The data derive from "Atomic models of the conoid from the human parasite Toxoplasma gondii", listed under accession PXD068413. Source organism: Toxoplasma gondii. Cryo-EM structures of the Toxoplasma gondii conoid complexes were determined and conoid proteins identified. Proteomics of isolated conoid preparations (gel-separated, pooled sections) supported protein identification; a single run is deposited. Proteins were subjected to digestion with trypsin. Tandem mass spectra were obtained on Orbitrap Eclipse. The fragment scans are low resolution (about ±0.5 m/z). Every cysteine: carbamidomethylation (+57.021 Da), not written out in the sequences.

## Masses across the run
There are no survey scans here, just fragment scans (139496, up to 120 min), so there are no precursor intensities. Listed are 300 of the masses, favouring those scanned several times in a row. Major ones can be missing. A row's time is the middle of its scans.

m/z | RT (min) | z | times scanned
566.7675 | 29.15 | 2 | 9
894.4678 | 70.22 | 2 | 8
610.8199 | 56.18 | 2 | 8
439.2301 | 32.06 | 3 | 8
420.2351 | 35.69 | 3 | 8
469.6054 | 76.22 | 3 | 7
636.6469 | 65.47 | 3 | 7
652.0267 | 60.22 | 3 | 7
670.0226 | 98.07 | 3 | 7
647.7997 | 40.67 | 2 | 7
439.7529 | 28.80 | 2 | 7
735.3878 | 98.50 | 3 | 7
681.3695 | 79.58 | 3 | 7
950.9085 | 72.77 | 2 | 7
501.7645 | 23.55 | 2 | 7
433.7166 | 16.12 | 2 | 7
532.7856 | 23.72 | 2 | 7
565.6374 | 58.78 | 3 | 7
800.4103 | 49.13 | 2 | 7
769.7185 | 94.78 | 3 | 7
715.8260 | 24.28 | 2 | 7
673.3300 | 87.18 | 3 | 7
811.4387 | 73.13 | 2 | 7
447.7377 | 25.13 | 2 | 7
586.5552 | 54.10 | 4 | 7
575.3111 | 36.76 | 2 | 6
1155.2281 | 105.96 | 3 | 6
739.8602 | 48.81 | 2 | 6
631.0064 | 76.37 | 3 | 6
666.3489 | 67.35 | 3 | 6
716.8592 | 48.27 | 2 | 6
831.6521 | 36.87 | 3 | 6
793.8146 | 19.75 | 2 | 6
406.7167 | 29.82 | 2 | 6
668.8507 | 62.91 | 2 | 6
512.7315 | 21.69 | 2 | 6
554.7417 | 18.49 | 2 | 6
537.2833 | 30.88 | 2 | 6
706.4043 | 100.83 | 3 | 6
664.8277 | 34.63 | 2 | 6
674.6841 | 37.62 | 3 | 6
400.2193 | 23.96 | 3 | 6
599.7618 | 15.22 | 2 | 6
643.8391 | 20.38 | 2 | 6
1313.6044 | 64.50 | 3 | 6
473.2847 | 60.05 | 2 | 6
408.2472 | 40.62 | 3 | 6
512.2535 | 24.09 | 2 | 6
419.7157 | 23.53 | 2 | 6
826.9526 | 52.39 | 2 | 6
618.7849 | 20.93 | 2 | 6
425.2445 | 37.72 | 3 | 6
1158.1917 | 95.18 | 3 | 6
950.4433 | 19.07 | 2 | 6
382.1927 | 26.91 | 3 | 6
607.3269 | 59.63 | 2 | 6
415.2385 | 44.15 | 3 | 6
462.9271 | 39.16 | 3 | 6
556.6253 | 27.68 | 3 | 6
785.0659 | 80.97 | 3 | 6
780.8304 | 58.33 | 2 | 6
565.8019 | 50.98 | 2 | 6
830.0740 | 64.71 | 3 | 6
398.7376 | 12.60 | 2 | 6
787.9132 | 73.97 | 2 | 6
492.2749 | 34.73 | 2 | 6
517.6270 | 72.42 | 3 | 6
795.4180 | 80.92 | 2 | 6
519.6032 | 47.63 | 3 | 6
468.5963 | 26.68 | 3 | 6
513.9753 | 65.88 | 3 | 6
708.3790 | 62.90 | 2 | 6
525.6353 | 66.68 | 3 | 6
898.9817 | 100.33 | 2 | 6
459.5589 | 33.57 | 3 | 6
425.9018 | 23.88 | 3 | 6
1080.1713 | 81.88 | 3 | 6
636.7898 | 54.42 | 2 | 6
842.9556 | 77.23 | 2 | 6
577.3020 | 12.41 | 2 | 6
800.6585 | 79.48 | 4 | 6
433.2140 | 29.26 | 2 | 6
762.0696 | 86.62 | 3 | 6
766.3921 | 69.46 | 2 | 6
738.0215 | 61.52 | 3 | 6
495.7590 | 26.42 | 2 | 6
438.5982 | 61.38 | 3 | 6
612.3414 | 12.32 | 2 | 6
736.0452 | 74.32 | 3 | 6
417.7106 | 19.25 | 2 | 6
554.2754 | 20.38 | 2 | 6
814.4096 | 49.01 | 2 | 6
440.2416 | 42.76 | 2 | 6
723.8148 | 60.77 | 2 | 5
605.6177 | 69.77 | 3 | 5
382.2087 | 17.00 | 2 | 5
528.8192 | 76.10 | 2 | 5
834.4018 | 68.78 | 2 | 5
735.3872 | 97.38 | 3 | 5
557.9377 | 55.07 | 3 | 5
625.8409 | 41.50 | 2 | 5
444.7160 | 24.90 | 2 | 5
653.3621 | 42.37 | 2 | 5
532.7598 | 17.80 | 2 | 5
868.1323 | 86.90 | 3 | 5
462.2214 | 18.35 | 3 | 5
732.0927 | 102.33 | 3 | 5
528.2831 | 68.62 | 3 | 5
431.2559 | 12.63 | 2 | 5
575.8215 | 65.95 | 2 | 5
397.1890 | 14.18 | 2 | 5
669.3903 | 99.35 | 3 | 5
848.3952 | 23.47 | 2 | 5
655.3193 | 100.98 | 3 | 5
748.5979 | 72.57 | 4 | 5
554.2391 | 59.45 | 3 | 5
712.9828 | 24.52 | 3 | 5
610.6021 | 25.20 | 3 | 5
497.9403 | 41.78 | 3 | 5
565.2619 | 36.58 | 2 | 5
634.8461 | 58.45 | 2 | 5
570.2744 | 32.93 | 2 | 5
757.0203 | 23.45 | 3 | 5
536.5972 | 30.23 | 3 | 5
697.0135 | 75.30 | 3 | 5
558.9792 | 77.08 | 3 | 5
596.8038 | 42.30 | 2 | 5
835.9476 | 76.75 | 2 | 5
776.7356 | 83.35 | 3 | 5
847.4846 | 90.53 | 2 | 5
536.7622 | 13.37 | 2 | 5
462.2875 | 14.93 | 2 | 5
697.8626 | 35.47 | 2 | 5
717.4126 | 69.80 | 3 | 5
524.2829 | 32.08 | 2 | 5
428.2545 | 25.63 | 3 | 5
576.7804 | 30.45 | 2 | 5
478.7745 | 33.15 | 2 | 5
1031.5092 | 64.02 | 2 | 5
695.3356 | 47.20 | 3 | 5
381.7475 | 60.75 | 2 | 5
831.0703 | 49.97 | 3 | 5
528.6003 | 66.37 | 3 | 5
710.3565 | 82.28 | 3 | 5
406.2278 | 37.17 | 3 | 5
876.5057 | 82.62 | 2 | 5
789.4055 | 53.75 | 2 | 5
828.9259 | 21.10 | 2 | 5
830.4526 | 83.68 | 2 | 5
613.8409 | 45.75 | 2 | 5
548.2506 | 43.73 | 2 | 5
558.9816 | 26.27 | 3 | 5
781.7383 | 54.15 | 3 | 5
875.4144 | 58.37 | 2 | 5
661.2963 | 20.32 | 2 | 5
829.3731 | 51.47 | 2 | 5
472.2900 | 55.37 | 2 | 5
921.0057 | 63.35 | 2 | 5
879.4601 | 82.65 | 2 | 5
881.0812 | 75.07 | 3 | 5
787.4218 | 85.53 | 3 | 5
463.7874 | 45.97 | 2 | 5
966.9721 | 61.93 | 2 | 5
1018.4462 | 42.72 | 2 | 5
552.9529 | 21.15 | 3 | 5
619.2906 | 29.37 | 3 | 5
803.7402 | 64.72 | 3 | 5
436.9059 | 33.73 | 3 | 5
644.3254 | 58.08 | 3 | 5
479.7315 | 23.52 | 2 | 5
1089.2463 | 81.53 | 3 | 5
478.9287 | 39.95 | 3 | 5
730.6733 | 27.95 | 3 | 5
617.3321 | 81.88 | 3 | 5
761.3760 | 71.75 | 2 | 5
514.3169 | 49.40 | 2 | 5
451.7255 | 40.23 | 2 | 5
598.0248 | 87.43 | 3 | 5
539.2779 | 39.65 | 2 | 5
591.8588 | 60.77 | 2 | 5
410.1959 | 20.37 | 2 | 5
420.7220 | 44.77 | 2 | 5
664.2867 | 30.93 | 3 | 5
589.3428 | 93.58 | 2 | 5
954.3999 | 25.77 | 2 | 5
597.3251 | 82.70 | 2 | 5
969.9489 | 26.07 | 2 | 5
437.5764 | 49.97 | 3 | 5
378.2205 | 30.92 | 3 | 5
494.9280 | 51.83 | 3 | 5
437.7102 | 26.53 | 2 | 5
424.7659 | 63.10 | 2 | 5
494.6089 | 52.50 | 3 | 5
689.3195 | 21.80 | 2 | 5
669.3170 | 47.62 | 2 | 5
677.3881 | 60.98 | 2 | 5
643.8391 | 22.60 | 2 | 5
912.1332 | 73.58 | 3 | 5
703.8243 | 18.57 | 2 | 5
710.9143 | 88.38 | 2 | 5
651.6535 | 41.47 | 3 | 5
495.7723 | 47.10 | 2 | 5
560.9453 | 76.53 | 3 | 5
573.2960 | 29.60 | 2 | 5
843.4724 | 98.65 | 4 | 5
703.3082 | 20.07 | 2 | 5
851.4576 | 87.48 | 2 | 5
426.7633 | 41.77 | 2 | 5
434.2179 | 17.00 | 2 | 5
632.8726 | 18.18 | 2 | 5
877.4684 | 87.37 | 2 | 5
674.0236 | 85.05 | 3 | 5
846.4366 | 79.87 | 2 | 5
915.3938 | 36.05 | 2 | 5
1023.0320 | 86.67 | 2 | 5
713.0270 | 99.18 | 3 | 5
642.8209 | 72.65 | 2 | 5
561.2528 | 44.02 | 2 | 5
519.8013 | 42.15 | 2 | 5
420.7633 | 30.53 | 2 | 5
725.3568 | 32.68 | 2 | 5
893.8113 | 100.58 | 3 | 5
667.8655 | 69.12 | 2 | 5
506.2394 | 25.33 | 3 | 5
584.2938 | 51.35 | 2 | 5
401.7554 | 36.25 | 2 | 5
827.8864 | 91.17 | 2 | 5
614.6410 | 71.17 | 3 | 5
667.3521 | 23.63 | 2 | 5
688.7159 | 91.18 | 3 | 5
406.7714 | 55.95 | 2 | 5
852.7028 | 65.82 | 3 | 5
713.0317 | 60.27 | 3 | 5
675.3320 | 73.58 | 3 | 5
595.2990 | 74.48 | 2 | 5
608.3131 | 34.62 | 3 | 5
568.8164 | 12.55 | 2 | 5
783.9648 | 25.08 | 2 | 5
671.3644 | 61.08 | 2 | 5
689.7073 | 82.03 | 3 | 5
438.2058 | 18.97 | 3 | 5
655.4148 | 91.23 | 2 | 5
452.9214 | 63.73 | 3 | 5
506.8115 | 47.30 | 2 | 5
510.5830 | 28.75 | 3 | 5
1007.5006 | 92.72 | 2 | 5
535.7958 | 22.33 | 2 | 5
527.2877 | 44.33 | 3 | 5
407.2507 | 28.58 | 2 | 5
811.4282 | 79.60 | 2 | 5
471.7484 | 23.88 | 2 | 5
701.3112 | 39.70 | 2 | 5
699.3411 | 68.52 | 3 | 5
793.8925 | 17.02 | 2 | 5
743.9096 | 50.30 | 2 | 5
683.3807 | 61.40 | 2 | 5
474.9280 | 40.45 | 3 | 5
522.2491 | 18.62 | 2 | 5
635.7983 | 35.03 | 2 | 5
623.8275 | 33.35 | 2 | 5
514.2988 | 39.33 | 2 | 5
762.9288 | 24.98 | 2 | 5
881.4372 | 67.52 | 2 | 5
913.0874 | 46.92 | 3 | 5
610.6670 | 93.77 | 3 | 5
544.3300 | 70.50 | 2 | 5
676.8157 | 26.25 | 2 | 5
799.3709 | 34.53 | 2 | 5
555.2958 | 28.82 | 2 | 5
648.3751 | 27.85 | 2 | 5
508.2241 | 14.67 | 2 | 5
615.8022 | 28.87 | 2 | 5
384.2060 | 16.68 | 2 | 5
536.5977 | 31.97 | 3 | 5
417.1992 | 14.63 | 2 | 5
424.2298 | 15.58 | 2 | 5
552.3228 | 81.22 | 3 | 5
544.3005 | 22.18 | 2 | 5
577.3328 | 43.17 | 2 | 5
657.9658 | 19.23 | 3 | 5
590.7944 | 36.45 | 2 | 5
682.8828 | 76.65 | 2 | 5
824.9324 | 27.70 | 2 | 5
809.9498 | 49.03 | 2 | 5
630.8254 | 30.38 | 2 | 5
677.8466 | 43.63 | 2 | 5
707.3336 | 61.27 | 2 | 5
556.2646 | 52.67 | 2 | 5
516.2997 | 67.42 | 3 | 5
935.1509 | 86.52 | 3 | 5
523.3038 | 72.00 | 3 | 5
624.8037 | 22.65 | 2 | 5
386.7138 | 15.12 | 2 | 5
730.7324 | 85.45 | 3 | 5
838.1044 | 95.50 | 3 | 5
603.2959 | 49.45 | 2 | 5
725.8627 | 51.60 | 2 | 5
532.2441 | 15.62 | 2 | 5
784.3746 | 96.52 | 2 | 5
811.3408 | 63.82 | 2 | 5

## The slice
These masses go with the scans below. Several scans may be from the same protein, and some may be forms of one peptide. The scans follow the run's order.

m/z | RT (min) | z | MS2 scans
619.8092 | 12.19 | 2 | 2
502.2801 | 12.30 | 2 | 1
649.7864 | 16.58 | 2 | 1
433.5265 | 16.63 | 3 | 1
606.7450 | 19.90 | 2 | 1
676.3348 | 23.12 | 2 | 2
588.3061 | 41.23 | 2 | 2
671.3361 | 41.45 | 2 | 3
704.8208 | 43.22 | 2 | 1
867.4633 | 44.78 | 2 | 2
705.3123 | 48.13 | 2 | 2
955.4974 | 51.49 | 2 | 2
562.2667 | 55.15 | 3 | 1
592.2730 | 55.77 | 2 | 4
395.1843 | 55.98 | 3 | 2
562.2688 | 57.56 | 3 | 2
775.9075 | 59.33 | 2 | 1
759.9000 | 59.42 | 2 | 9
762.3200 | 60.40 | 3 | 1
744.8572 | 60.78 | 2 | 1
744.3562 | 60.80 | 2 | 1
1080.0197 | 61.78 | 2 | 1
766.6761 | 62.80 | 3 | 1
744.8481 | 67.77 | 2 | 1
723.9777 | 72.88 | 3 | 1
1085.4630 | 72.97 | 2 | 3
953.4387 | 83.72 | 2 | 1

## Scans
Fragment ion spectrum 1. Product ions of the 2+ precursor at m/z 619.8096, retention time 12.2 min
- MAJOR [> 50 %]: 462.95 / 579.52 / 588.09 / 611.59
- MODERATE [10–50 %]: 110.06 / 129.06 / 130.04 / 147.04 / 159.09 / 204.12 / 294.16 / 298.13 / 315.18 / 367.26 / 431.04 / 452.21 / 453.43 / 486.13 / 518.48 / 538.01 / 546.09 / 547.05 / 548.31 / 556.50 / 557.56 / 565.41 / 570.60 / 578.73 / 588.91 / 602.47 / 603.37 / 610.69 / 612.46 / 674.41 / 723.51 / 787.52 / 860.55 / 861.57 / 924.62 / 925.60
Match: WQHLKDHM[+15.9949]K
Match probability: 99%
Other contenders: none in contention
Peak identities:
  147.04 y1
  294.16 y2
  431.04 y3
  546.09 y4
  674.41 y5
  787.52 y6
  924.62 y7
  462.95 y7(2+)
  315.18 b2
  452.21 b3
  565.41 b4
  129.06 y1-18
  298.13 b2-17
  548.31 b4-17
  610.69 prec-18(2+)
  110.06 imm(H)
  925.60 y7 isotope

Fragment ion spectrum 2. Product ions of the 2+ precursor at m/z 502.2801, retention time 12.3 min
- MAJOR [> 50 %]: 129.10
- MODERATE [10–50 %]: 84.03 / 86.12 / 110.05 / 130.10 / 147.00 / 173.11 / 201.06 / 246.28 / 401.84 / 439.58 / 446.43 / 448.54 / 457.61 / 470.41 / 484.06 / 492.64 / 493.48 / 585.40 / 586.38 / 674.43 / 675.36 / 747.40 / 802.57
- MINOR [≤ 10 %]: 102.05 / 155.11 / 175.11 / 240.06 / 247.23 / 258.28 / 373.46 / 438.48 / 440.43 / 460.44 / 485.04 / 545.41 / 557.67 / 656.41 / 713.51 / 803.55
Match: unassigned

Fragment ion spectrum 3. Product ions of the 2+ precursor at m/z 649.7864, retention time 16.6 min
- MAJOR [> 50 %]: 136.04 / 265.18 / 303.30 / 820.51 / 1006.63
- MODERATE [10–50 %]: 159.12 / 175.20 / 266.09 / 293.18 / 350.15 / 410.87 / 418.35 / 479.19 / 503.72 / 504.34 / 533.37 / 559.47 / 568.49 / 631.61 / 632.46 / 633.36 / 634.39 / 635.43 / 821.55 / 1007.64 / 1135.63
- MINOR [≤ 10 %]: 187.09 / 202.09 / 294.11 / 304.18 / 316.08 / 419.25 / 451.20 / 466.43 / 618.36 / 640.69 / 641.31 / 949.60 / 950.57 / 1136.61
Match: YEGEWTDDKR
Match probability: 99%
Other contenders: none in contention
Peak identities:
  175.20 y1
  303.30 y2
  418.35 y3
  533.37 y4
  634.39 y5
  820.51 y6
  410.87 y6(2+)
  949.60 y7
  1006.63 y8
  503.72 y8(2+)
  1135.63 y9
  568.49 y9(2+)
  293.18 b2
  350.15 b3
  479.19 b4
  466.43 y7-18(2+)
  559.47 y9-18(2+)
  265.18 a2
  451.20 a4
  640.69 prec-18(2+)
  159.12 imm(W)
  635.43 y5 isotope
  821.55 y6 isotope
  950.57 y7 isotope
  1007.64 y8 isotope
  1136.61 y9 isotope

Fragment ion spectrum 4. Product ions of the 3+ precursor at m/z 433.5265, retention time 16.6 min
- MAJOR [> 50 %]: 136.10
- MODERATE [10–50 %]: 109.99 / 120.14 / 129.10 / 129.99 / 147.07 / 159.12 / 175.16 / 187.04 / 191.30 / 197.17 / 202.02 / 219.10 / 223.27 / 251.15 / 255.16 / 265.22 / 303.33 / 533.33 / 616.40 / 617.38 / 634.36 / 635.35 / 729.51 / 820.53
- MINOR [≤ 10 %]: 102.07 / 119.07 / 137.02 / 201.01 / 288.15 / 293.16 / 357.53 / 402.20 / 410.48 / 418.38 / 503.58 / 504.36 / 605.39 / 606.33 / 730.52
Same neutral mass as scan 3, in a different charge state and at about the same time. Recurring here: that scan's b2, y1, y2, y3, y4, y5 and y6.
Match: YEGEWTDDKR
Match probability: 99%
Other contenders: none in contention
Peak identities:
  175.16 y1
  303.33 y2
  418.38 y3
  533.33 y4
  634.36 y5
  820.53 y6
  293.16 b2
  265.22 a2
  136.10 imm(Y)
  159.12 imm(W)
  635.35 y5 isotope

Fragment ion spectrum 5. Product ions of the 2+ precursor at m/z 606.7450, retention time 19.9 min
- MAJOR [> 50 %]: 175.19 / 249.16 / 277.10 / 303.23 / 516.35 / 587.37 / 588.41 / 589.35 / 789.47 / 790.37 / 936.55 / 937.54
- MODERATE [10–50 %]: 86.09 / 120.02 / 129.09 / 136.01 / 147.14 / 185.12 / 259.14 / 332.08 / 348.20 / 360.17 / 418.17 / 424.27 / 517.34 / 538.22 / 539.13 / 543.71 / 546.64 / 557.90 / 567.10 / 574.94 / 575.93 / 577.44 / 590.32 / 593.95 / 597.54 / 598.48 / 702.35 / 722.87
Match: M[+15.9949]EFSDAPEDR
Match probability: 99%
Other contenders: none in contention
Peak identities:
  175.19 y1
  516.35 y4
  587.37 y5
  702.35 y6
  789.47 y7
  936.55 y8
  277.10 b2
  424.27 b3
  259.14 b2-18
  249.16 a2
  597.54 prec-18(2+)
  517.34 y4 isotope

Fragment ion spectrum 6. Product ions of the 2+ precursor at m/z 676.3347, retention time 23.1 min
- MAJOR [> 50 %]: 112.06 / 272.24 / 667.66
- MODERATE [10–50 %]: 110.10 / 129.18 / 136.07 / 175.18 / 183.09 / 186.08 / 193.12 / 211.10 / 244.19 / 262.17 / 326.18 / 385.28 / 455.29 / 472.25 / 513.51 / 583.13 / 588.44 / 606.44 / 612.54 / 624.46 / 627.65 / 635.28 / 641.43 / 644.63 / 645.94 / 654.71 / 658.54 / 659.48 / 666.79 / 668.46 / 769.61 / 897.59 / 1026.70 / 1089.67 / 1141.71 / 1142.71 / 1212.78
Match: [+42.0106]-PADEQQQQLPR
Match probability: 99%
Other contenders: none in contention
Peak identities:
  175.18 y1
  272.24 y2
  385.28 y3
  513.51 y4
  641.43 y5
  769.61 y6
  897.59 y7
  1026.70 y8
  1141.71 y9
  1212.78 y10
  211.10 b2
  326.18 b3
  455.29 b4
  624.46 y5-17
  193.12 b2-18
  112.06 a1
  183.09 a2
  667.66 prec-18(2+)
  1142.71 y9 isotope

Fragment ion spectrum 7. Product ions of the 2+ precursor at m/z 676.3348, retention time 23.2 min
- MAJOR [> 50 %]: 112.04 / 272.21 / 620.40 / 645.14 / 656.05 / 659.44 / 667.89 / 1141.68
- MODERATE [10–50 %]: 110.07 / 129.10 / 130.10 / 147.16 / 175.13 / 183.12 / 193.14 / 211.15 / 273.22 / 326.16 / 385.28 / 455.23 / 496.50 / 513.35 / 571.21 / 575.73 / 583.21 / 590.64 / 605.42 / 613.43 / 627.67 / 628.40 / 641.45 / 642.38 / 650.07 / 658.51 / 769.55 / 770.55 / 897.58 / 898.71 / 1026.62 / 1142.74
The same precursor as scan 6 and at about the same time. The peaks in common include scan 6's y2, y3, y4, y5, y6, y7, y8 and y9.
Match: [+42.0106]-PADEQQQQLPR
Match probability: 99%
Other contenders: none in contention
Peak identities:
  175.13 y1
  272.21 y2
  385.28 y3
  513.35 y4
  641.45 y5
  769.55 y6
  897.58 y7
  1026.62 y8
  1141.68 y9
  571.21 y9(2+)
  211.15 b2
  326.16 b3
  455.23 b4
  583.21 b5
  193.14 b2-18
  112.04 a1
  183.12 a2
  770.55 y6 isotope
  1142.74 y9 isotope

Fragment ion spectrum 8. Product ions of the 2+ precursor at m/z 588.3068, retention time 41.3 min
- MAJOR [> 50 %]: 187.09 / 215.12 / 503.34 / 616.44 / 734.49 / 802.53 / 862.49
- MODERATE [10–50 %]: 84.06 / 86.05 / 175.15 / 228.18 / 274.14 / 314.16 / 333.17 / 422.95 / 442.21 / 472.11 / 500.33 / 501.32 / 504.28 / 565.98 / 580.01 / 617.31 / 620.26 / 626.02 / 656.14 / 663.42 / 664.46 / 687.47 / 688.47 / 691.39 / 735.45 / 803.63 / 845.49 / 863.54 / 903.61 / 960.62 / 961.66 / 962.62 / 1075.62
Match: no peptide assigned

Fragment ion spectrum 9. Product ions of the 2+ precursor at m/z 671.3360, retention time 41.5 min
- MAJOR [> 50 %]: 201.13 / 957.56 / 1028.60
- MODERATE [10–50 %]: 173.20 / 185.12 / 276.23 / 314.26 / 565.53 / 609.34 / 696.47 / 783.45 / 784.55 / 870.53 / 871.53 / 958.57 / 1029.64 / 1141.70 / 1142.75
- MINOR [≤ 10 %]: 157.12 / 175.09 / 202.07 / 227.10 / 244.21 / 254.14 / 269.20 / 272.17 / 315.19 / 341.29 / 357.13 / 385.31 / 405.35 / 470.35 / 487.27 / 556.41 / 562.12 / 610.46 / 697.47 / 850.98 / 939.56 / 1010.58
Match: SLIASSSSGFETR
Match probability: 99%
Other contenders: none in contention
Peak identities:
  175.09 y1
  276.23 y2
  405.35 y3
  609.34 y5
  696.47 y6
  783.45 y7
  870.53 y8
  957.56 y9
  1028.60 y10
  1141.70 y11
  201.13 b2
  314.26 b3
  385.31 b4
  157.12 y1-18
  939.56 y9-18
  470.35 y9-18(2+)
  1010.58 y10-18
  173.20 a2
  357.13 a4
  610.46 y5 isotope
  697.47 y6 isotope
  784.55 y7 isotope
  871.53 y8 isotope
  958.57 y9 isotope
  1029.64 y10 isotope
  1142.75 y11 isotope

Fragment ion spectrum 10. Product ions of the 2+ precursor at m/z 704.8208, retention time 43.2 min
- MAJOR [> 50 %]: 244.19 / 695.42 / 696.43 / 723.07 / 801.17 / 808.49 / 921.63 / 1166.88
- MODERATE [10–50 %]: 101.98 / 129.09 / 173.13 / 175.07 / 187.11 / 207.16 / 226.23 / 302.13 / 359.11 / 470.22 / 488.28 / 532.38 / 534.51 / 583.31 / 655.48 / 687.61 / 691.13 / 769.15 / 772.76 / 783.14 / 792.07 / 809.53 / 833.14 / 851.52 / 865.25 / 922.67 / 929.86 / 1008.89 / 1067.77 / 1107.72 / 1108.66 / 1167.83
Match: DGEGELIYANGDR
Match probability: 99%
Other contenders: none in contention
Peak identities:
  532.38 y5
  695.42 y6
  808.49 y7
  921.63 y8
  1107.72 y10
  173.13 b2
  302.13 b3
  359.11 b4
  488.28 b5
  470.22 b5-18
  583.31 b6-18
  809.53 y7 isotope
  922.67 y8 isotope
  1108.66 y10 isotope

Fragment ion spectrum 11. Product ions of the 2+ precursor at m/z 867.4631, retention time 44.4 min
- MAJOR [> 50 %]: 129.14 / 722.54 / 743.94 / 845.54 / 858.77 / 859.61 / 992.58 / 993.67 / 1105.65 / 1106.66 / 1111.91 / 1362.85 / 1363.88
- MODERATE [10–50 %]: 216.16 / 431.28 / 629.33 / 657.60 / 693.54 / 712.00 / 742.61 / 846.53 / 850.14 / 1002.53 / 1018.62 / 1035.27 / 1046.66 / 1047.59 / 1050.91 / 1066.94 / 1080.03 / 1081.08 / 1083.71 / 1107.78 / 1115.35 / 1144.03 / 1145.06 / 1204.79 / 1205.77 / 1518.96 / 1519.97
Match: SKGVGTVLFSTPEGAQR
Match probability: 99%
Other contenders: none in contention
Peak identities:
  431.28 y4
  657.60 y6
  845.54 y8
  992.58 y9
  1105.65 y10
  1204.79 y11
  1362.85 y13
  1518.96 y15
  216.16 b2
  629.33 b7
  742.61 b8
  858.77 prec-18(2+)
  846.53 y8 isotope
  993.67 y9 isotope
  1205.77 y11 isotope
  1363.88 y13 isotope
  1519.97 y15 isotope

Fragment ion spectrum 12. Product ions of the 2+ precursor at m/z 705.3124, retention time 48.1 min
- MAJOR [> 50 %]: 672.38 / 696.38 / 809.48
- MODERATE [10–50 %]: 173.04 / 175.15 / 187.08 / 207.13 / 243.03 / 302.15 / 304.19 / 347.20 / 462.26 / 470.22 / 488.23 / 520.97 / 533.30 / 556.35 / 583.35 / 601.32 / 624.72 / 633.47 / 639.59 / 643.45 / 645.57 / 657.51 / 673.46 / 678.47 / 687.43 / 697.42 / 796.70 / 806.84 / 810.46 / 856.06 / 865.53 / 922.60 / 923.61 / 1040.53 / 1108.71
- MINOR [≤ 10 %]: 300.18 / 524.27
Relative to scan 10, the neutral mass is about 0.98 Da heavier. Shared peaks include scan 10's b2, b3 and b5.
Match: DGEGELIYAN[+0.9840]GDR
Match probability: 99%
Other contenders: none in contention
Peak identities:
  175.15 y1
  347.20 y3
  462.26 y4
  533.30 y5
  809.48 y7
  922.60 y8
  1108.71 y10
  173.04 b2
  302.15 b3
  488.23 b5
  601.32 b6
  470.22 b5-18
  583.35 b6-18
  810.46 y7 isotope
  923.61 y8 isotope

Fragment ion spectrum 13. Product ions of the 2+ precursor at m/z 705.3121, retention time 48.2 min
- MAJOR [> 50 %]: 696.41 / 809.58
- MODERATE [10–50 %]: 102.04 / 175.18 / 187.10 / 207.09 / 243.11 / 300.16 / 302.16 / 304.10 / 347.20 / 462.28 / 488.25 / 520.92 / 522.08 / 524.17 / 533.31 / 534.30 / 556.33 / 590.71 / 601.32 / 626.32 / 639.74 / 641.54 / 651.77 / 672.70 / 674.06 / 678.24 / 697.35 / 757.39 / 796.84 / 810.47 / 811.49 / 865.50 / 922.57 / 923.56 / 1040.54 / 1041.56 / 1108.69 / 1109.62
Same precursor as scan 12 and at about the same time. Shared peaks include scan 12's b6, y1, y3, y4, y5, y7, y8 and y10.
Match: DGEGELIYAN[+0.9840]GDR
Match probability: 99%
Other contenders: none in contention
Peak identities:
  175.18 y1
  347.20 y3
  462.28 y4
  533.31 y5
  809.58 y7
  922.57 y8
  1108.69 y10
  302.16 b3
  488.25 b5
  601.32 b6
  534.30 y5 isotope
  810.47 y7 isotope
  923.56 y8 isotope
  1109.62 y10 isotope

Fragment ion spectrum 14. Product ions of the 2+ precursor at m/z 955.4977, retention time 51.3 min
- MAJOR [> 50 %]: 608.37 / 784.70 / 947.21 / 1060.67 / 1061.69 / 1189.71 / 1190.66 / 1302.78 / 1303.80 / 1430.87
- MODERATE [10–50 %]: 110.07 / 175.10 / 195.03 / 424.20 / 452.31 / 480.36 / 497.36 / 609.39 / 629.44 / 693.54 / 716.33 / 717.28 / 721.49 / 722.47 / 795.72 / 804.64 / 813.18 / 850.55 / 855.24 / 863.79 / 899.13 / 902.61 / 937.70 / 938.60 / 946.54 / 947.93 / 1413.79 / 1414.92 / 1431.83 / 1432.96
Match: LATGHQLEGTWSGGQLVR
Match probability: 99%
Other contenders: none in contention
Peak identities:
  175.10 y1
  629.44 y6
  902.61 y8
  1060.67 y10
  1189.71 y11
  1302.78 y12
  1430.87 y13
  784.70 y14(2+)
  813.18 y15(2+)
  863.79 y16(2+)
  899.13 y17(2+)
  480.36 b5
  608.37 b6
  721.49 b7
  850.55 b8
  497.36 y4-18
  1413.79 y13-17
  452.31 a5
  693.54 a7
  716.33 y7 or y13(2+)
  946.54 prec-18(2+)
  110.07 imm(H)
  609.39 b6 isotope
  722.47 b7 isotope
  1061.69 y10 isotope
  1190.66 y11 isotope
  1303.80 y12 isotope
  1414.92 y13-17 isotope
  1431.83 y13 isotope

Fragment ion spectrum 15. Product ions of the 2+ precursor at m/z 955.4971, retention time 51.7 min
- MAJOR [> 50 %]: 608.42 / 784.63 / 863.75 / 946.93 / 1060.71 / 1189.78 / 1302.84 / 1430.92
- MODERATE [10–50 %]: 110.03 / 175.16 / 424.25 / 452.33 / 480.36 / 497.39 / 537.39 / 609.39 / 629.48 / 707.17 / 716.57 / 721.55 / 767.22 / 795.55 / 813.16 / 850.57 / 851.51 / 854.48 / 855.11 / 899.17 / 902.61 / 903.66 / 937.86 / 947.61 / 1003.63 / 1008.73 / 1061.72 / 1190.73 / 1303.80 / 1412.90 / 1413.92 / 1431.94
Same precursor as scan 14 and at about the same time. The peaks in common include that scan's y10, y11, y12, y13, y14(2+), y15(2+), y16(2+) and y17(2+).
Match: LATGHQLEGTWSGGQLVR
Match probability: 99%
Other contenders: none in contention
Peak identities:
  175.16 y1
  629.48 y6
  716.57 y7
  902.61 y8
  1003.63 y9
  1060.71 y10
  1189.78 y11
  1302.84 y12
  1430.92 y13
  784.63 y14(2+)
  813.16 y15(2+)
  863.75 y16(2+)
  899.17 y17(2+)
  480.36 b5
  608.42 b6
  721.55 b7
  850.57 b8
  1008.73 b10
  497.39 y4-18
  1412.90 y13-18
  1413.92 y13-17
  707.17 y13-18(2+)
  946.93 prec-18(2+)
  110.03 imm(H)
  609.39 b6 isotope
  851.51 b8 isotope
  903.66 y8 isotope
  1061.72 y10 isotope
  1190.73 y11 isotope
  1303.80 y12 isotope
  1431.94 y13 isotope

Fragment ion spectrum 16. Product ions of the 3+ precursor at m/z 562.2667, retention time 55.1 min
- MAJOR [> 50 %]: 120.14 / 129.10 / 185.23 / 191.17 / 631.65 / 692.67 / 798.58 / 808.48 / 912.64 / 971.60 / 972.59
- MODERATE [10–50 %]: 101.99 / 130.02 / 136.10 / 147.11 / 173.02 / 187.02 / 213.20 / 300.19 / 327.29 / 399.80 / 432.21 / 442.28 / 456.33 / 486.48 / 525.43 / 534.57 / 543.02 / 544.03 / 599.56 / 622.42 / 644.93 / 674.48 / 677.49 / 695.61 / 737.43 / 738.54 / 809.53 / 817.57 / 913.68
Against scan 12, this peptide measures about 275.17 Da heavier. Shared peaks include that scan's b2. Shifted by that mass: that scan's y3 to 622.42 (y5 here), y4 to 737.43 (y6 here), y5 to 808.48 (y7 here).
Match: DGEGELIYAN[+0.9840]GDRFK
Match probability: 98%
Other contenders: none in contention
Peak identities:
  147.11 y1
  622.42 y5
  737.43 y6
  808.48 y7
  971.60 y8
  486.48 y8(2+)
  543.02 y9(2+)
  599.56 y10(2+)
  692.67 y12(2+)
  173.02 b2
  129.10 y1-18
  120.14 imm(F)
  136.10 imm(Y)
  809.53 y7 isotope

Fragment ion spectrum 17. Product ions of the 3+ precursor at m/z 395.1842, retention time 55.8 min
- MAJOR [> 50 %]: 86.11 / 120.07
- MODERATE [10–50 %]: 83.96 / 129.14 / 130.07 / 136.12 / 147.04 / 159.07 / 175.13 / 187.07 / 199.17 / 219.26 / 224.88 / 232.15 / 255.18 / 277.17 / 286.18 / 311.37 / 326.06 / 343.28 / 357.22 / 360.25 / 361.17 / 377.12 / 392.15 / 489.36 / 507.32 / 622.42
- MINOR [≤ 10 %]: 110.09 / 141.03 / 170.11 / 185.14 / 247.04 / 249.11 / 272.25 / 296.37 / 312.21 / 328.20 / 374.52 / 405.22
Match: ADVFEDFQGR
Match probability: 99%
Other contenders: none in contention
Peak identities:
  175.13 y1
  232.15 y2
  360.25 y3
  507.32 y4
  622.42 y5
  187.07 b2
  286.18 b3
  159.07 a2
  405.22 a4
  120.07 imm(F)
  361.17 y3 isotope

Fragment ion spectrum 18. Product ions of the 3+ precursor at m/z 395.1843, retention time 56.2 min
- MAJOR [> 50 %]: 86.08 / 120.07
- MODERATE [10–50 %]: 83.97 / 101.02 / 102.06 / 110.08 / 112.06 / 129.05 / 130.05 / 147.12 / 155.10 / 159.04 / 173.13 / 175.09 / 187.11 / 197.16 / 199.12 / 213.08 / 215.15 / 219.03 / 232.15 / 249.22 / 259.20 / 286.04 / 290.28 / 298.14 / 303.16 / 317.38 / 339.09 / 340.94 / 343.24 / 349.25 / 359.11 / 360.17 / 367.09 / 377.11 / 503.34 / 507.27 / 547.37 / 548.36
Same precursor as scan 17 and at about the same time. The peaks in common include scan 17's b2, b3, y1, y2, y3 and y4.
Match: ADVFEDFQGR
Match probability: 99%
Other contenders: none in contention
Peak identities:
  175.09 y1
  232.15 y2
  360.17 y3
  507.27 y4
  187.11 b2
  286.04 b3
  339.09 b6(2+)
  159.04 a2
  120.07 imm(F)

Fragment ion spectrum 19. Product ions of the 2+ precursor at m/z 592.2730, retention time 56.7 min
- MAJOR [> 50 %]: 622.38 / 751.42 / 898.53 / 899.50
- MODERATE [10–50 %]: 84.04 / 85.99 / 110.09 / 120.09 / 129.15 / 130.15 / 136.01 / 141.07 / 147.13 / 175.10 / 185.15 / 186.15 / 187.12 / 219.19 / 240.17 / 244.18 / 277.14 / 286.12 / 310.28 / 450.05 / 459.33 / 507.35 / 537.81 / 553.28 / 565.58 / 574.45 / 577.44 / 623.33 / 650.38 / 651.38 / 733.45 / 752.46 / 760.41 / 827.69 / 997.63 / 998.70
The same neutral mass as scan 18, in a different charge state. The peaks in common include that scan's b2, b3, y1 and y4.
Match: ADVFEDFQGR
Match probability: 99%
Other contenders: none in contention
Peak identities:
  175.10 y1
  507.35 y4
  622.38 y5
  751.42 y6
  898.53 y7
  450.05 y7(2+)
  997.63 y8
  187.12 b2
  286.12 b3
  120.09 imm(F)
  623.33 y5 isotope
  752.46 y6 isotope
  899.50 y7 isotope
  998.70 y8 isotope

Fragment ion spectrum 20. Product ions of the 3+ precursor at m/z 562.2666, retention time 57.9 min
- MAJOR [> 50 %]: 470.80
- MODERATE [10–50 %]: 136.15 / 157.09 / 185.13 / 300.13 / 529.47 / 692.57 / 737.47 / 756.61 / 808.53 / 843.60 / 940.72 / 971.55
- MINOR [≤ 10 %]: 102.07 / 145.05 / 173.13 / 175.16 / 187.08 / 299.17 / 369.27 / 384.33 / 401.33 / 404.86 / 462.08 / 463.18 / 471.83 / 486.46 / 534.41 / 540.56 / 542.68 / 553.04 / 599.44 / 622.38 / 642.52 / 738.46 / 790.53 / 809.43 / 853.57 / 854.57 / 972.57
The same precursor as scan 16, but 3 min later. Shared peaks include scan 16's y5, y6, y7, y8, y8(2+), y9(2+), y10(2+) and y12(2+).
Match: DGEGELIYAN[+0.9840]GDRFK
Match probability: 98%
Other contenders: none in contention
Peak identities:
  622.38 y5
  737.47 y6
  369.27 y6(2+)
  808.53 y7
  404.86 y7(2+)
  971.55 y8
  486.46 y8(2+)
  542.68 y9(2+)
  599.44 y10(2+)
  692.57 y12(2+)
  462.08 y12(3+)
  173.13 b2
  790.53 y7-18
  145.05 a2
  136.15 imm(Y)
  738.46 y6 isotope
  809.43 y7 isotope
  972.57 y8 isotope

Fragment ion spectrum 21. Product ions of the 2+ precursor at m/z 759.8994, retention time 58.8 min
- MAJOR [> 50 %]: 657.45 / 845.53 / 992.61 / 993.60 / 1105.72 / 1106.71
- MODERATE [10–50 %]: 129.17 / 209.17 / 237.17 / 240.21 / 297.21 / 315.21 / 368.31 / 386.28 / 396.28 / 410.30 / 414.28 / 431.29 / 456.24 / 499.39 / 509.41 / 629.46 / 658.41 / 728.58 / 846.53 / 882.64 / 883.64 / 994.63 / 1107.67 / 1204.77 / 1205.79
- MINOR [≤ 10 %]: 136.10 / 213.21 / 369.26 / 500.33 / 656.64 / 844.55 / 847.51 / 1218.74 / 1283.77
Relative to scan 11, the neutral mass is about 215.13 Da lighter. The peaks in common include that scan's y4, y6, y8, y9, y10 and y11.
Match: GVGTVLFSTPEGAQR
Match probability: 90%
Other contenders: none in contention
Peak identities:
  431.29 y4
  657.45 y6
  845.53 y8
  992.61 y9
  1105.72 y10
  1204.77 y11
  315.21 b4
  297.21 b4-18
  396.28 b5-18
  509.41 b6-18
  844.55 b9-18
  129.17 a2
  386.28 a5
  499.39 a6
  414.28 b5 or y4-17
  658.41 y6 isotope
  846.53 y8 isotope
  993.60 y9 isotope
  1106.71 y10 isotope
  1205.79 y11 isotope

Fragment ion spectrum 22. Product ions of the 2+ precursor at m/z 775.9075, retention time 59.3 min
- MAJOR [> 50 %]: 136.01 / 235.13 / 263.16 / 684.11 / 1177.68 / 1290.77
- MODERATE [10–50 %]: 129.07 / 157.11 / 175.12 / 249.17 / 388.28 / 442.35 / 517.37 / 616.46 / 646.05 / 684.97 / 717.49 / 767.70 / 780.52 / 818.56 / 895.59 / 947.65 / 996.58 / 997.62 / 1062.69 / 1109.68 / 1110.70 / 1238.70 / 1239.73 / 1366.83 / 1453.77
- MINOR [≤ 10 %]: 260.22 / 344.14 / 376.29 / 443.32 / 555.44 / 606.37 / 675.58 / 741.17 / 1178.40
Match: AIKELTDTELFDR
Match probability: 99%
Other contenders: none in contention
Peak identities:
  175.12 y1
  780.52 y6
  895.59 y7
  996.58 y8
  1109.68 y9
  1238.70 y10
  1366.83 y11
  684.11 y11(2+)
  442.35 b4
  555.44 b5
  157.11 y1-18 or a2
  443.32 b4 isotope
  997.62 y8 isotope
  1110.70 y9 isotope
  1239.73 y10 isotope

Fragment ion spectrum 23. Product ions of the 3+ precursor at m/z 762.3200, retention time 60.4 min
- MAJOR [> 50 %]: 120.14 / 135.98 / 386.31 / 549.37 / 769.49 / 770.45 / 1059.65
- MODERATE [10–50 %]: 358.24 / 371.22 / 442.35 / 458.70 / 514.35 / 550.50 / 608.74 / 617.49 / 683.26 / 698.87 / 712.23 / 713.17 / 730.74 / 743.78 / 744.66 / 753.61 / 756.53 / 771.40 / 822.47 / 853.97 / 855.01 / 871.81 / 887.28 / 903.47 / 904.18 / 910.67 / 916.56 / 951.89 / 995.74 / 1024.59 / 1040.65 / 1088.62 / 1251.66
Match: FNGPPPYNM[+15.9949]YGDM[+15.9949]GYYGGPR
Match probability: 90%
Other contenders: none in contention
Peak identities:
  386.31 y4
  549.37 y5
  769.49 y7
  916.56 y8
  458.70 y8(2+)
  1088.62 y10
  1251.66 y11
  887.28 y15(2+)
  756.53 prec-18(3+)
  120.14 imm(F)
  135.98 imm(Y)
  550.50 y5 isotope
  770.45 y7 isotope

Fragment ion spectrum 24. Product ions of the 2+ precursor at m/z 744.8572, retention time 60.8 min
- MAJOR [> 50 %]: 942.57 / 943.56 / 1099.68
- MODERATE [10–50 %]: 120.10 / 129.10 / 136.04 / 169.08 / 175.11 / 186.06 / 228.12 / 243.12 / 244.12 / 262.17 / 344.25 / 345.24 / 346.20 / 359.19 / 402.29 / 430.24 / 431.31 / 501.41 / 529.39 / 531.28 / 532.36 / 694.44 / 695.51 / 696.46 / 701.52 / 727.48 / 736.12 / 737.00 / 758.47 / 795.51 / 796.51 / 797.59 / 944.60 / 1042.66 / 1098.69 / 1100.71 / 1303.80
Match: ANGFGVFTYANGNR at M+1
Match probability: 95%
Other contenders: none in contention
Peak identities:
  175.11 y1
  531.28 y5
  694.44 y6
  795.51 y7
  942.57 y8
  1098.69 y10
  186.06 b2
  243.12 b3
  169.08 b2-17
  430.24 b5-17
  529.39 b6-17
  120.10 imm(F)
  136.04 imm(Y)

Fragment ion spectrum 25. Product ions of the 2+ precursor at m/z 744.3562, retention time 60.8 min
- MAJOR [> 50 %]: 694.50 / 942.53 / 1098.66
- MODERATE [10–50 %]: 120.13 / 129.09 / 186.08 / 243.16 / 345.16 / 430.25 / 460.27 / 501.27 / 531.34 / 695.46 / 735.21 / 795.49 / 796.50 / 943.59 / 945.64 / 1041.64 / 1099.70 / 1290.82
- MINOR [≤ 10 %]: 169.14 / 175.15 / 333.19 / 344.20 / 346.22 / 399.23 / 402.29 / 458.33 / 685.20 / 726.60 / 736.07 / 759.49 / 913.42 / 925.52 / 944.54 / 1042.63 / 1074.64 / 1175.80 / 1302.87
Match: ANGFGVFTYANGNR
Match probability: 99%
Other contenders: none in contention
Peak identities:
  175.15 y1
  346.22 y3
  460.27 y4
  531.34 y5
  694.50 y6
  795.49 y7
  942.53 y8
  1041.64 y9
  1098.66 y10
  1302.87 y12
  186.08 b2
  243.16 b3
  925.52 y8-17
  169.14 b2-17
  430.25 b5-17
  735.21 prec-18(2+)
  120.13 imm(F)
  695.46 y6 isotope
  796.50 y7 isotope
  943.59 y8 isotope
  1042.63 y9 isotope
  1099.70 y10 isotope

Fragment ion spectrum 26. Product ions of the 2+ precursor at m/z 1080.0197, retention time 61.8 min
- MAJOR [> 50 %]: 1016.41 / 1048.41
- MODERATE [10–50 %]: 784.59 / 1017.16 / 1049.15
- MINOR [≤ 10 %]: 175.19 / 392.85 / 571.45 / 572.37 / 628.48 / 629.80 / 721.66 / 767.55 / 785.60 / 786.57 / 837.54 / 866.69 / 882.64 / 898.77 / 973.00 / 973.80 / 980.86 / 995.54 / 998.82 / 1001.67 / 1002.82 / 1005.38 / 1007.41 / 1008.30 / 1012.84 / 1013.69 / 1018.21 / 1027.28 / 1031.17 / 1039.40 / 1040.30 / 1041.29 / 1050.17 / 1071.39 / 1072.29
Match: AVEM[+15.9949]FNEYM[+15.9949]LDGRPISVR
Match probability: 90%
Other contenders: none in contention
Peak identities:
  175.19 y1
  571.45 y5
  784.59 y7
  1012.84 y9
  837.54 b7
  767.55 y7-17
  882.64 y8-17
  572.37 y5 isotope
  785.60 y7 isotope

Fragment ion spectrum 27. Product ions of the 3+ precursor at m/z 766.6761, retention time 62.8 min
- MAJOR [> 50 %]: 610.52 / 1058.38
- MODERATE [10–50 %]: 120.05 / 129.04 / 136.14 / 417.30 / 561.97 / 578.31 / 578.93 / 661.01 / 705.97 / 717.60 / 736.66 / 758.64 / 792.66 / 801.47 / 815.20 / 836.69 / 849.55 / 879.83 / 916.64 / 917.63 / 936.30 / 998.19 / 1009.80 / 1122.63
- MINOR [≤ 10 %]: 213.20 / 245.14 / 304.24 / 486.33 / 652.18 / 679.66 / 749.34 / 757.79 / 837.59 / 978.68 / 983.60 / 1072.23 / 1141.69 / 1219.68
Match: GVFYCAEDGSAYEGEFVGGRK
Match probability: 90%
Other contenders: none in contention
Peak identities:
  417.30 y4
  849.55 y8
  978.68 y9
  1141.69 y10
  736.66 y14(2+)
  836.69 y16(2+)
  916.64 y17(2+)
  998.19 y18(2+)
  304.24 b3
  661.01 b12(2+)
  129.04 a2 or y1-18
  792.66 y7 or y15-17(2+)
  120.05 imm(F)
  136.14 imm(Y)

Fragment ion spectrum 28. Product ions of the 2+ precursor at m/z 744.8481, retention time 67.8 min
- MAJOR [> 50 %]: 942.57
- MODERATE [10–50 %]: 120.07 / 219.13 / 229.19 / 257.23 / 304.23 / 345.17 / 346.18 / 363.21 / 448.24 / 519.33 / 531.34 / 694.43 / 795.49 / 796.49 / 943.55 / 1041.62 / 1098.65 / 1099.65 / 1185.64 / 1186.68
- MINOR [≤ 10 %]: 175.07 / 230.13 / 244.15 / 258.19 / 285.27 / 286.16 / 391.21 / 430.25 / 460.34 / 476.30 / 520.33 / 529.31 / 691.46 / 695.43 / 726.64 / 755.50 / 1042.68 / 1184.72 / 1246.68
Relative to scan 25, the neutral mass is about 0.98 Da heavier. Shared peaks include scan 25's y3, y4, y5, y7, y8, y9 and y10.
Match: AN[+0.9840]GFGVFTYANGNR
Match probability: 98%
Other contenders: none in contention
Peak identities:
  346.18 y3
  460.34 y4
  531.34 y5
  795.49 y7
  942.57 y8
  1041.62 y9
  1098.65 y10
  244.15 b3
  391.21 b4
  448.24 b5
  430.25 b5-18
  529.31 b6-18
  363.21 a4
  519.33 a6
  694.43 y6 or b7
  120.07 imm(F)
  796.49 y7 isotope
  943.55 y8 isotope
  1042.68 y9 isotope
  1099.65 y10 isotope

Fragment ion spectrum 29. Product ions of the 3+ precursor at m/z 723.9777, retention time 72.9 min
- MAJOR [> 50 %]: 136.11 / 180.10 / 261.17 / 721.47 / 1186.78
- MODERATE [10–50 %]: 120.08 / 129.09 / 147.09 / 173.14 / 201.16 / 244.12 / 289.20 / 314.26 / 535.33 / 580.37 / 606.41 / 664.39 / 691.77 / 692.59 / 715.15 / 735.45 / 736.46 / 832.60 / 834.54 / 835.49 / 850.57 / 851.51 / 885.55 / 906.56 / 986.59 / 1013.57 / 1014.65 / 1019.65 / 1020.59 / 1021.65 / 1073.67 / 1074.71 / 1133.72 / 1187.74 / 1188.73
Against scan 27, the neutral mass is about 128.10 Da lighter. Moved by the same mass: scan 27's y4 to 289.20 (y3 here), y8 to 721.47 (y7 here), y9 to 850.57 (y8 here), y10 to 1013.57 (y9 here).
Match: GVFYCAEDGSAYEGEFVGGR
Match probability: 90%
Other contenders: none in contention
Peak identities:
  289.20 y3
  535.33 y5
  664.39 y6
  721.47 y7
  850.57 y8
  1013.57 y9
  314.26 b5(2+)
  129.09 a2
  120.08 imm(F)
  136.11 imm(Y)
  851.51 y8 isotope
  1014.65 y9 isotope

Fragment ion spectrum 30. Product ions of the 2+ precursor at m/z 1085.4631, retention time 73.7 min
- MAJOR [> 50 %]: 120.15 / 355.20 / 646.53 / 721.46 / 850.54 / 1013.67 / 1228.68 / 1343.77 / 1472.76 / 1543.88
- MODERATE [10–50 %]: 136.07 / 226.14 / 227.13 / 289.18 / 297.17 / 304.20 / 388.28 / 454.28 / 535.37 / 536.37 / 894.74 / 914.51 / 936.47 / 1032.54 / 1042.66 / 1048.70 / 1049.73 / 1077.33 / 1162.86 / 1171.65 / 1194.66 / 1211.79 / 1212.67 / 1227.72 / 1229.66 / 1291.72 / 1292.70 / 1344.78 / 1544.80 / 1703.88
The same neutral mass as scan 29, at another charge. Recurring here: scan 29's y3, y5, y7, y8 and y9.
Match: GVFYCAEDGSAYEGEFVGGR
Match probability: 99%
Other contenders: none in contention
Peak identities:
  289.18 y3
  388.28 y4
  535.37 y5
  721.46 y7
  850.54 y8
  1013.67 y9
  1171.65 y11
  1228.68 y12
  1343.77 y13
  1472.76 y14
  1543.88 y15
  1703.88 y16
  304.20 b3
  1211.79 y12-17
  914.51 a8
  120.15 imm(F)
  136.07 imm(Y)
  1229.66 y12 isotope
  1344.78 y13 isotope
  1544.80 y15 isotope

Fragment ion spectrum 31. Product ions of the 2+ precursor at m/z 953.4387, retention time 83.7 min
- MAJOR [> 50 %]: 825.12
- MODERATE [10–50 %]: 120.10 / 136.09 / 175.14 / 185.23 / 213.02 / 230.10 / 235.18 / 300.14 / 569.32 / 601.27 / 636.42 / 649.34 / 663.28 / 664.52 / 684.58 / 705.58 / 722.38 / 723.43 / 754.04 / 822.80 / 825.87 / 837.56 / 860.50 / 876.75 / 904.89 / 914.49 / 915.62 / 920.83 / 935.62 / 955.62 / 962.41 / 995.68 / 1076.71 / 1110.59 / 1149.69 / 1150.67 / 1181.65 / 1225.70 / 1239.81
Match: VYPSDYADCISFLEAR
Match probability: 90%
Other contenders: none in contention
Peak identities:
  175.14 y1
  722.38 y6
  995.68 y8
  1110.59 y9
  1181.65 y10
  235.18 a2
  120.10 imm(F)
  136.09 imm(Y)

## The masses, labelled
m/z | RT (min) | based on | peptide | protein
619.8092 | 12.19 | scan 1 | WQHLKDHM[+15.9949]K | RNA recognition motif-containing protein (A0A125YHM2)
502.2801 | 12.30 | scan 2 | no label | -
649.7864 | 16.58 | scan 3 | YEGEWTDDKR | MORN1
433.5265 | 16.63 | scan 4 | YEGEWTDDKR | MORN1
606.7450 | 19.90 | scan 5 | M[+15.9949]EFSDAPEDR | HotDog ACOT-type domain-containing protein (S8EZA3)
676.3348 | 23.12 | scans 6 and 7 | [+42.0106]-PADEQQQQLPR | RNA recognition motif-containing protein (A0A125YHM2)
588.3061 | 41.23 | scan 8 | no label | -
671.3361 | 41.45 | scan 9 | SLIASSSSGFETR | HotDog ACOT-type domain-containing protein (S8EZA3)
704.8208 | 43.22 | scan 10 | DGEGELIYANGDR | MORN1
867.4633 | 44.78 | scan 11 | SKGVGTVLFSTPEGAQR | RNA recognition motif-containing protein (A0A125YHM2)
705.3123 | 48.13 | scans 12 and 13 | DGEGELIYAN[+0.9840]GDR | MORN1
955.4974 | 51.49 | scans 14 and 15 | LATGHQLEGTWSGGQLVR | MORN1
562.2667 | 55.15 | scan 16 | DGEGELIYAN[+0.9840]GDRFK | MORN1
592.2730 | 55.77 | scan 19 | ADVFEDFQGR | RNA recognition motif-containing protein (A0A125YHM2)
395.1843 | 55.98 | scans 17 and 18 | ADVFEDFQGR | RNA recognition motif-containing protein (A0A125YHM2)
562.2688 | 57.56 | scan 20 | DGEGELIYAN[+0.9840]GDRFK | MORN1
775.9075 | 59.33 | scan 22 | AIKELTDTELFDR | RNA recognition motif-containing protein (A0A125YHM2)
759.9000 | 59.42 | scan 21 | GVGTVLFSTPEGAQR | RNA recognition motif-containing protein (A0A125YHM2)
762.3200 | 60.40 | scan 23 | FNGPPPYNM[+15.9949]YGDM[+15.9949]GYYGGPR | RNA recognition motif-containing protein (A0A125YHM2)
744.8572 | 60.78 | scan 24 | ANGFGVFTYANGNR at M+1 | MORN1
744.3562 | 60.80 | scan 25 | ANGFGVFTYANGNR | MORN1
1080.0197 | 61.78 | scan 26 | AVEM[+15.9949]FNEYM[+15.9949]LDGRPISVR | RNA recognition motif-containing protein (A0A125YHM2)
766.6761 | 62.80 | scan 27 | GVFYCAEDGSAYEGEFVGGRK | MORN1
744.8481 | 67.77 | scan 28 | AN[+0.9840]GFGVFTYANGNR | MORN1
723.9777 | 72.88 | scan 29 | GVFYCAEDGSAYEGEFVGGR | MORN1
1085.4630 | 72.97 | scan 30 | GVFYCAEDGSAYEGEFVGGR | MORN1
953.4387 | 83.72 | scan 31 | VYPSDYADCISFLEAR | HotDog ACOT-type domain-containing protein (S8EZA3)

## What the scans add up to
- Scans 1, 6, 7, 11, 17, 18, 19, 21, 22, 23 and 26: 8 peptides of RNA recognition motif-containing protein (TGME49_262620, A0A125YHM2). These scans cover residues 2-12, 35-43, 51-60, 78-90, 153-172 and 254-288 of its 293 residues.
- Scans 3, 4, 10, 12, 13, 14, 15, 16, 20, 24, 25, 27, 28, 29 and 30: 7 peptides of Membrane occupation and recognition nexus protein MORN1 (MORN1, A0A125YJY8). These scans cover residues 252-266, 274-297, 301-321 and 329-346 of its 363 residues.
- Scans 5, 9 and 31: 3 peptides of HotDog ACOT-type domain-containing protein (TGME49_265360, S8EZA3). These scans cover residues 225-234, 311-323 and 487-502 of its 516 residues.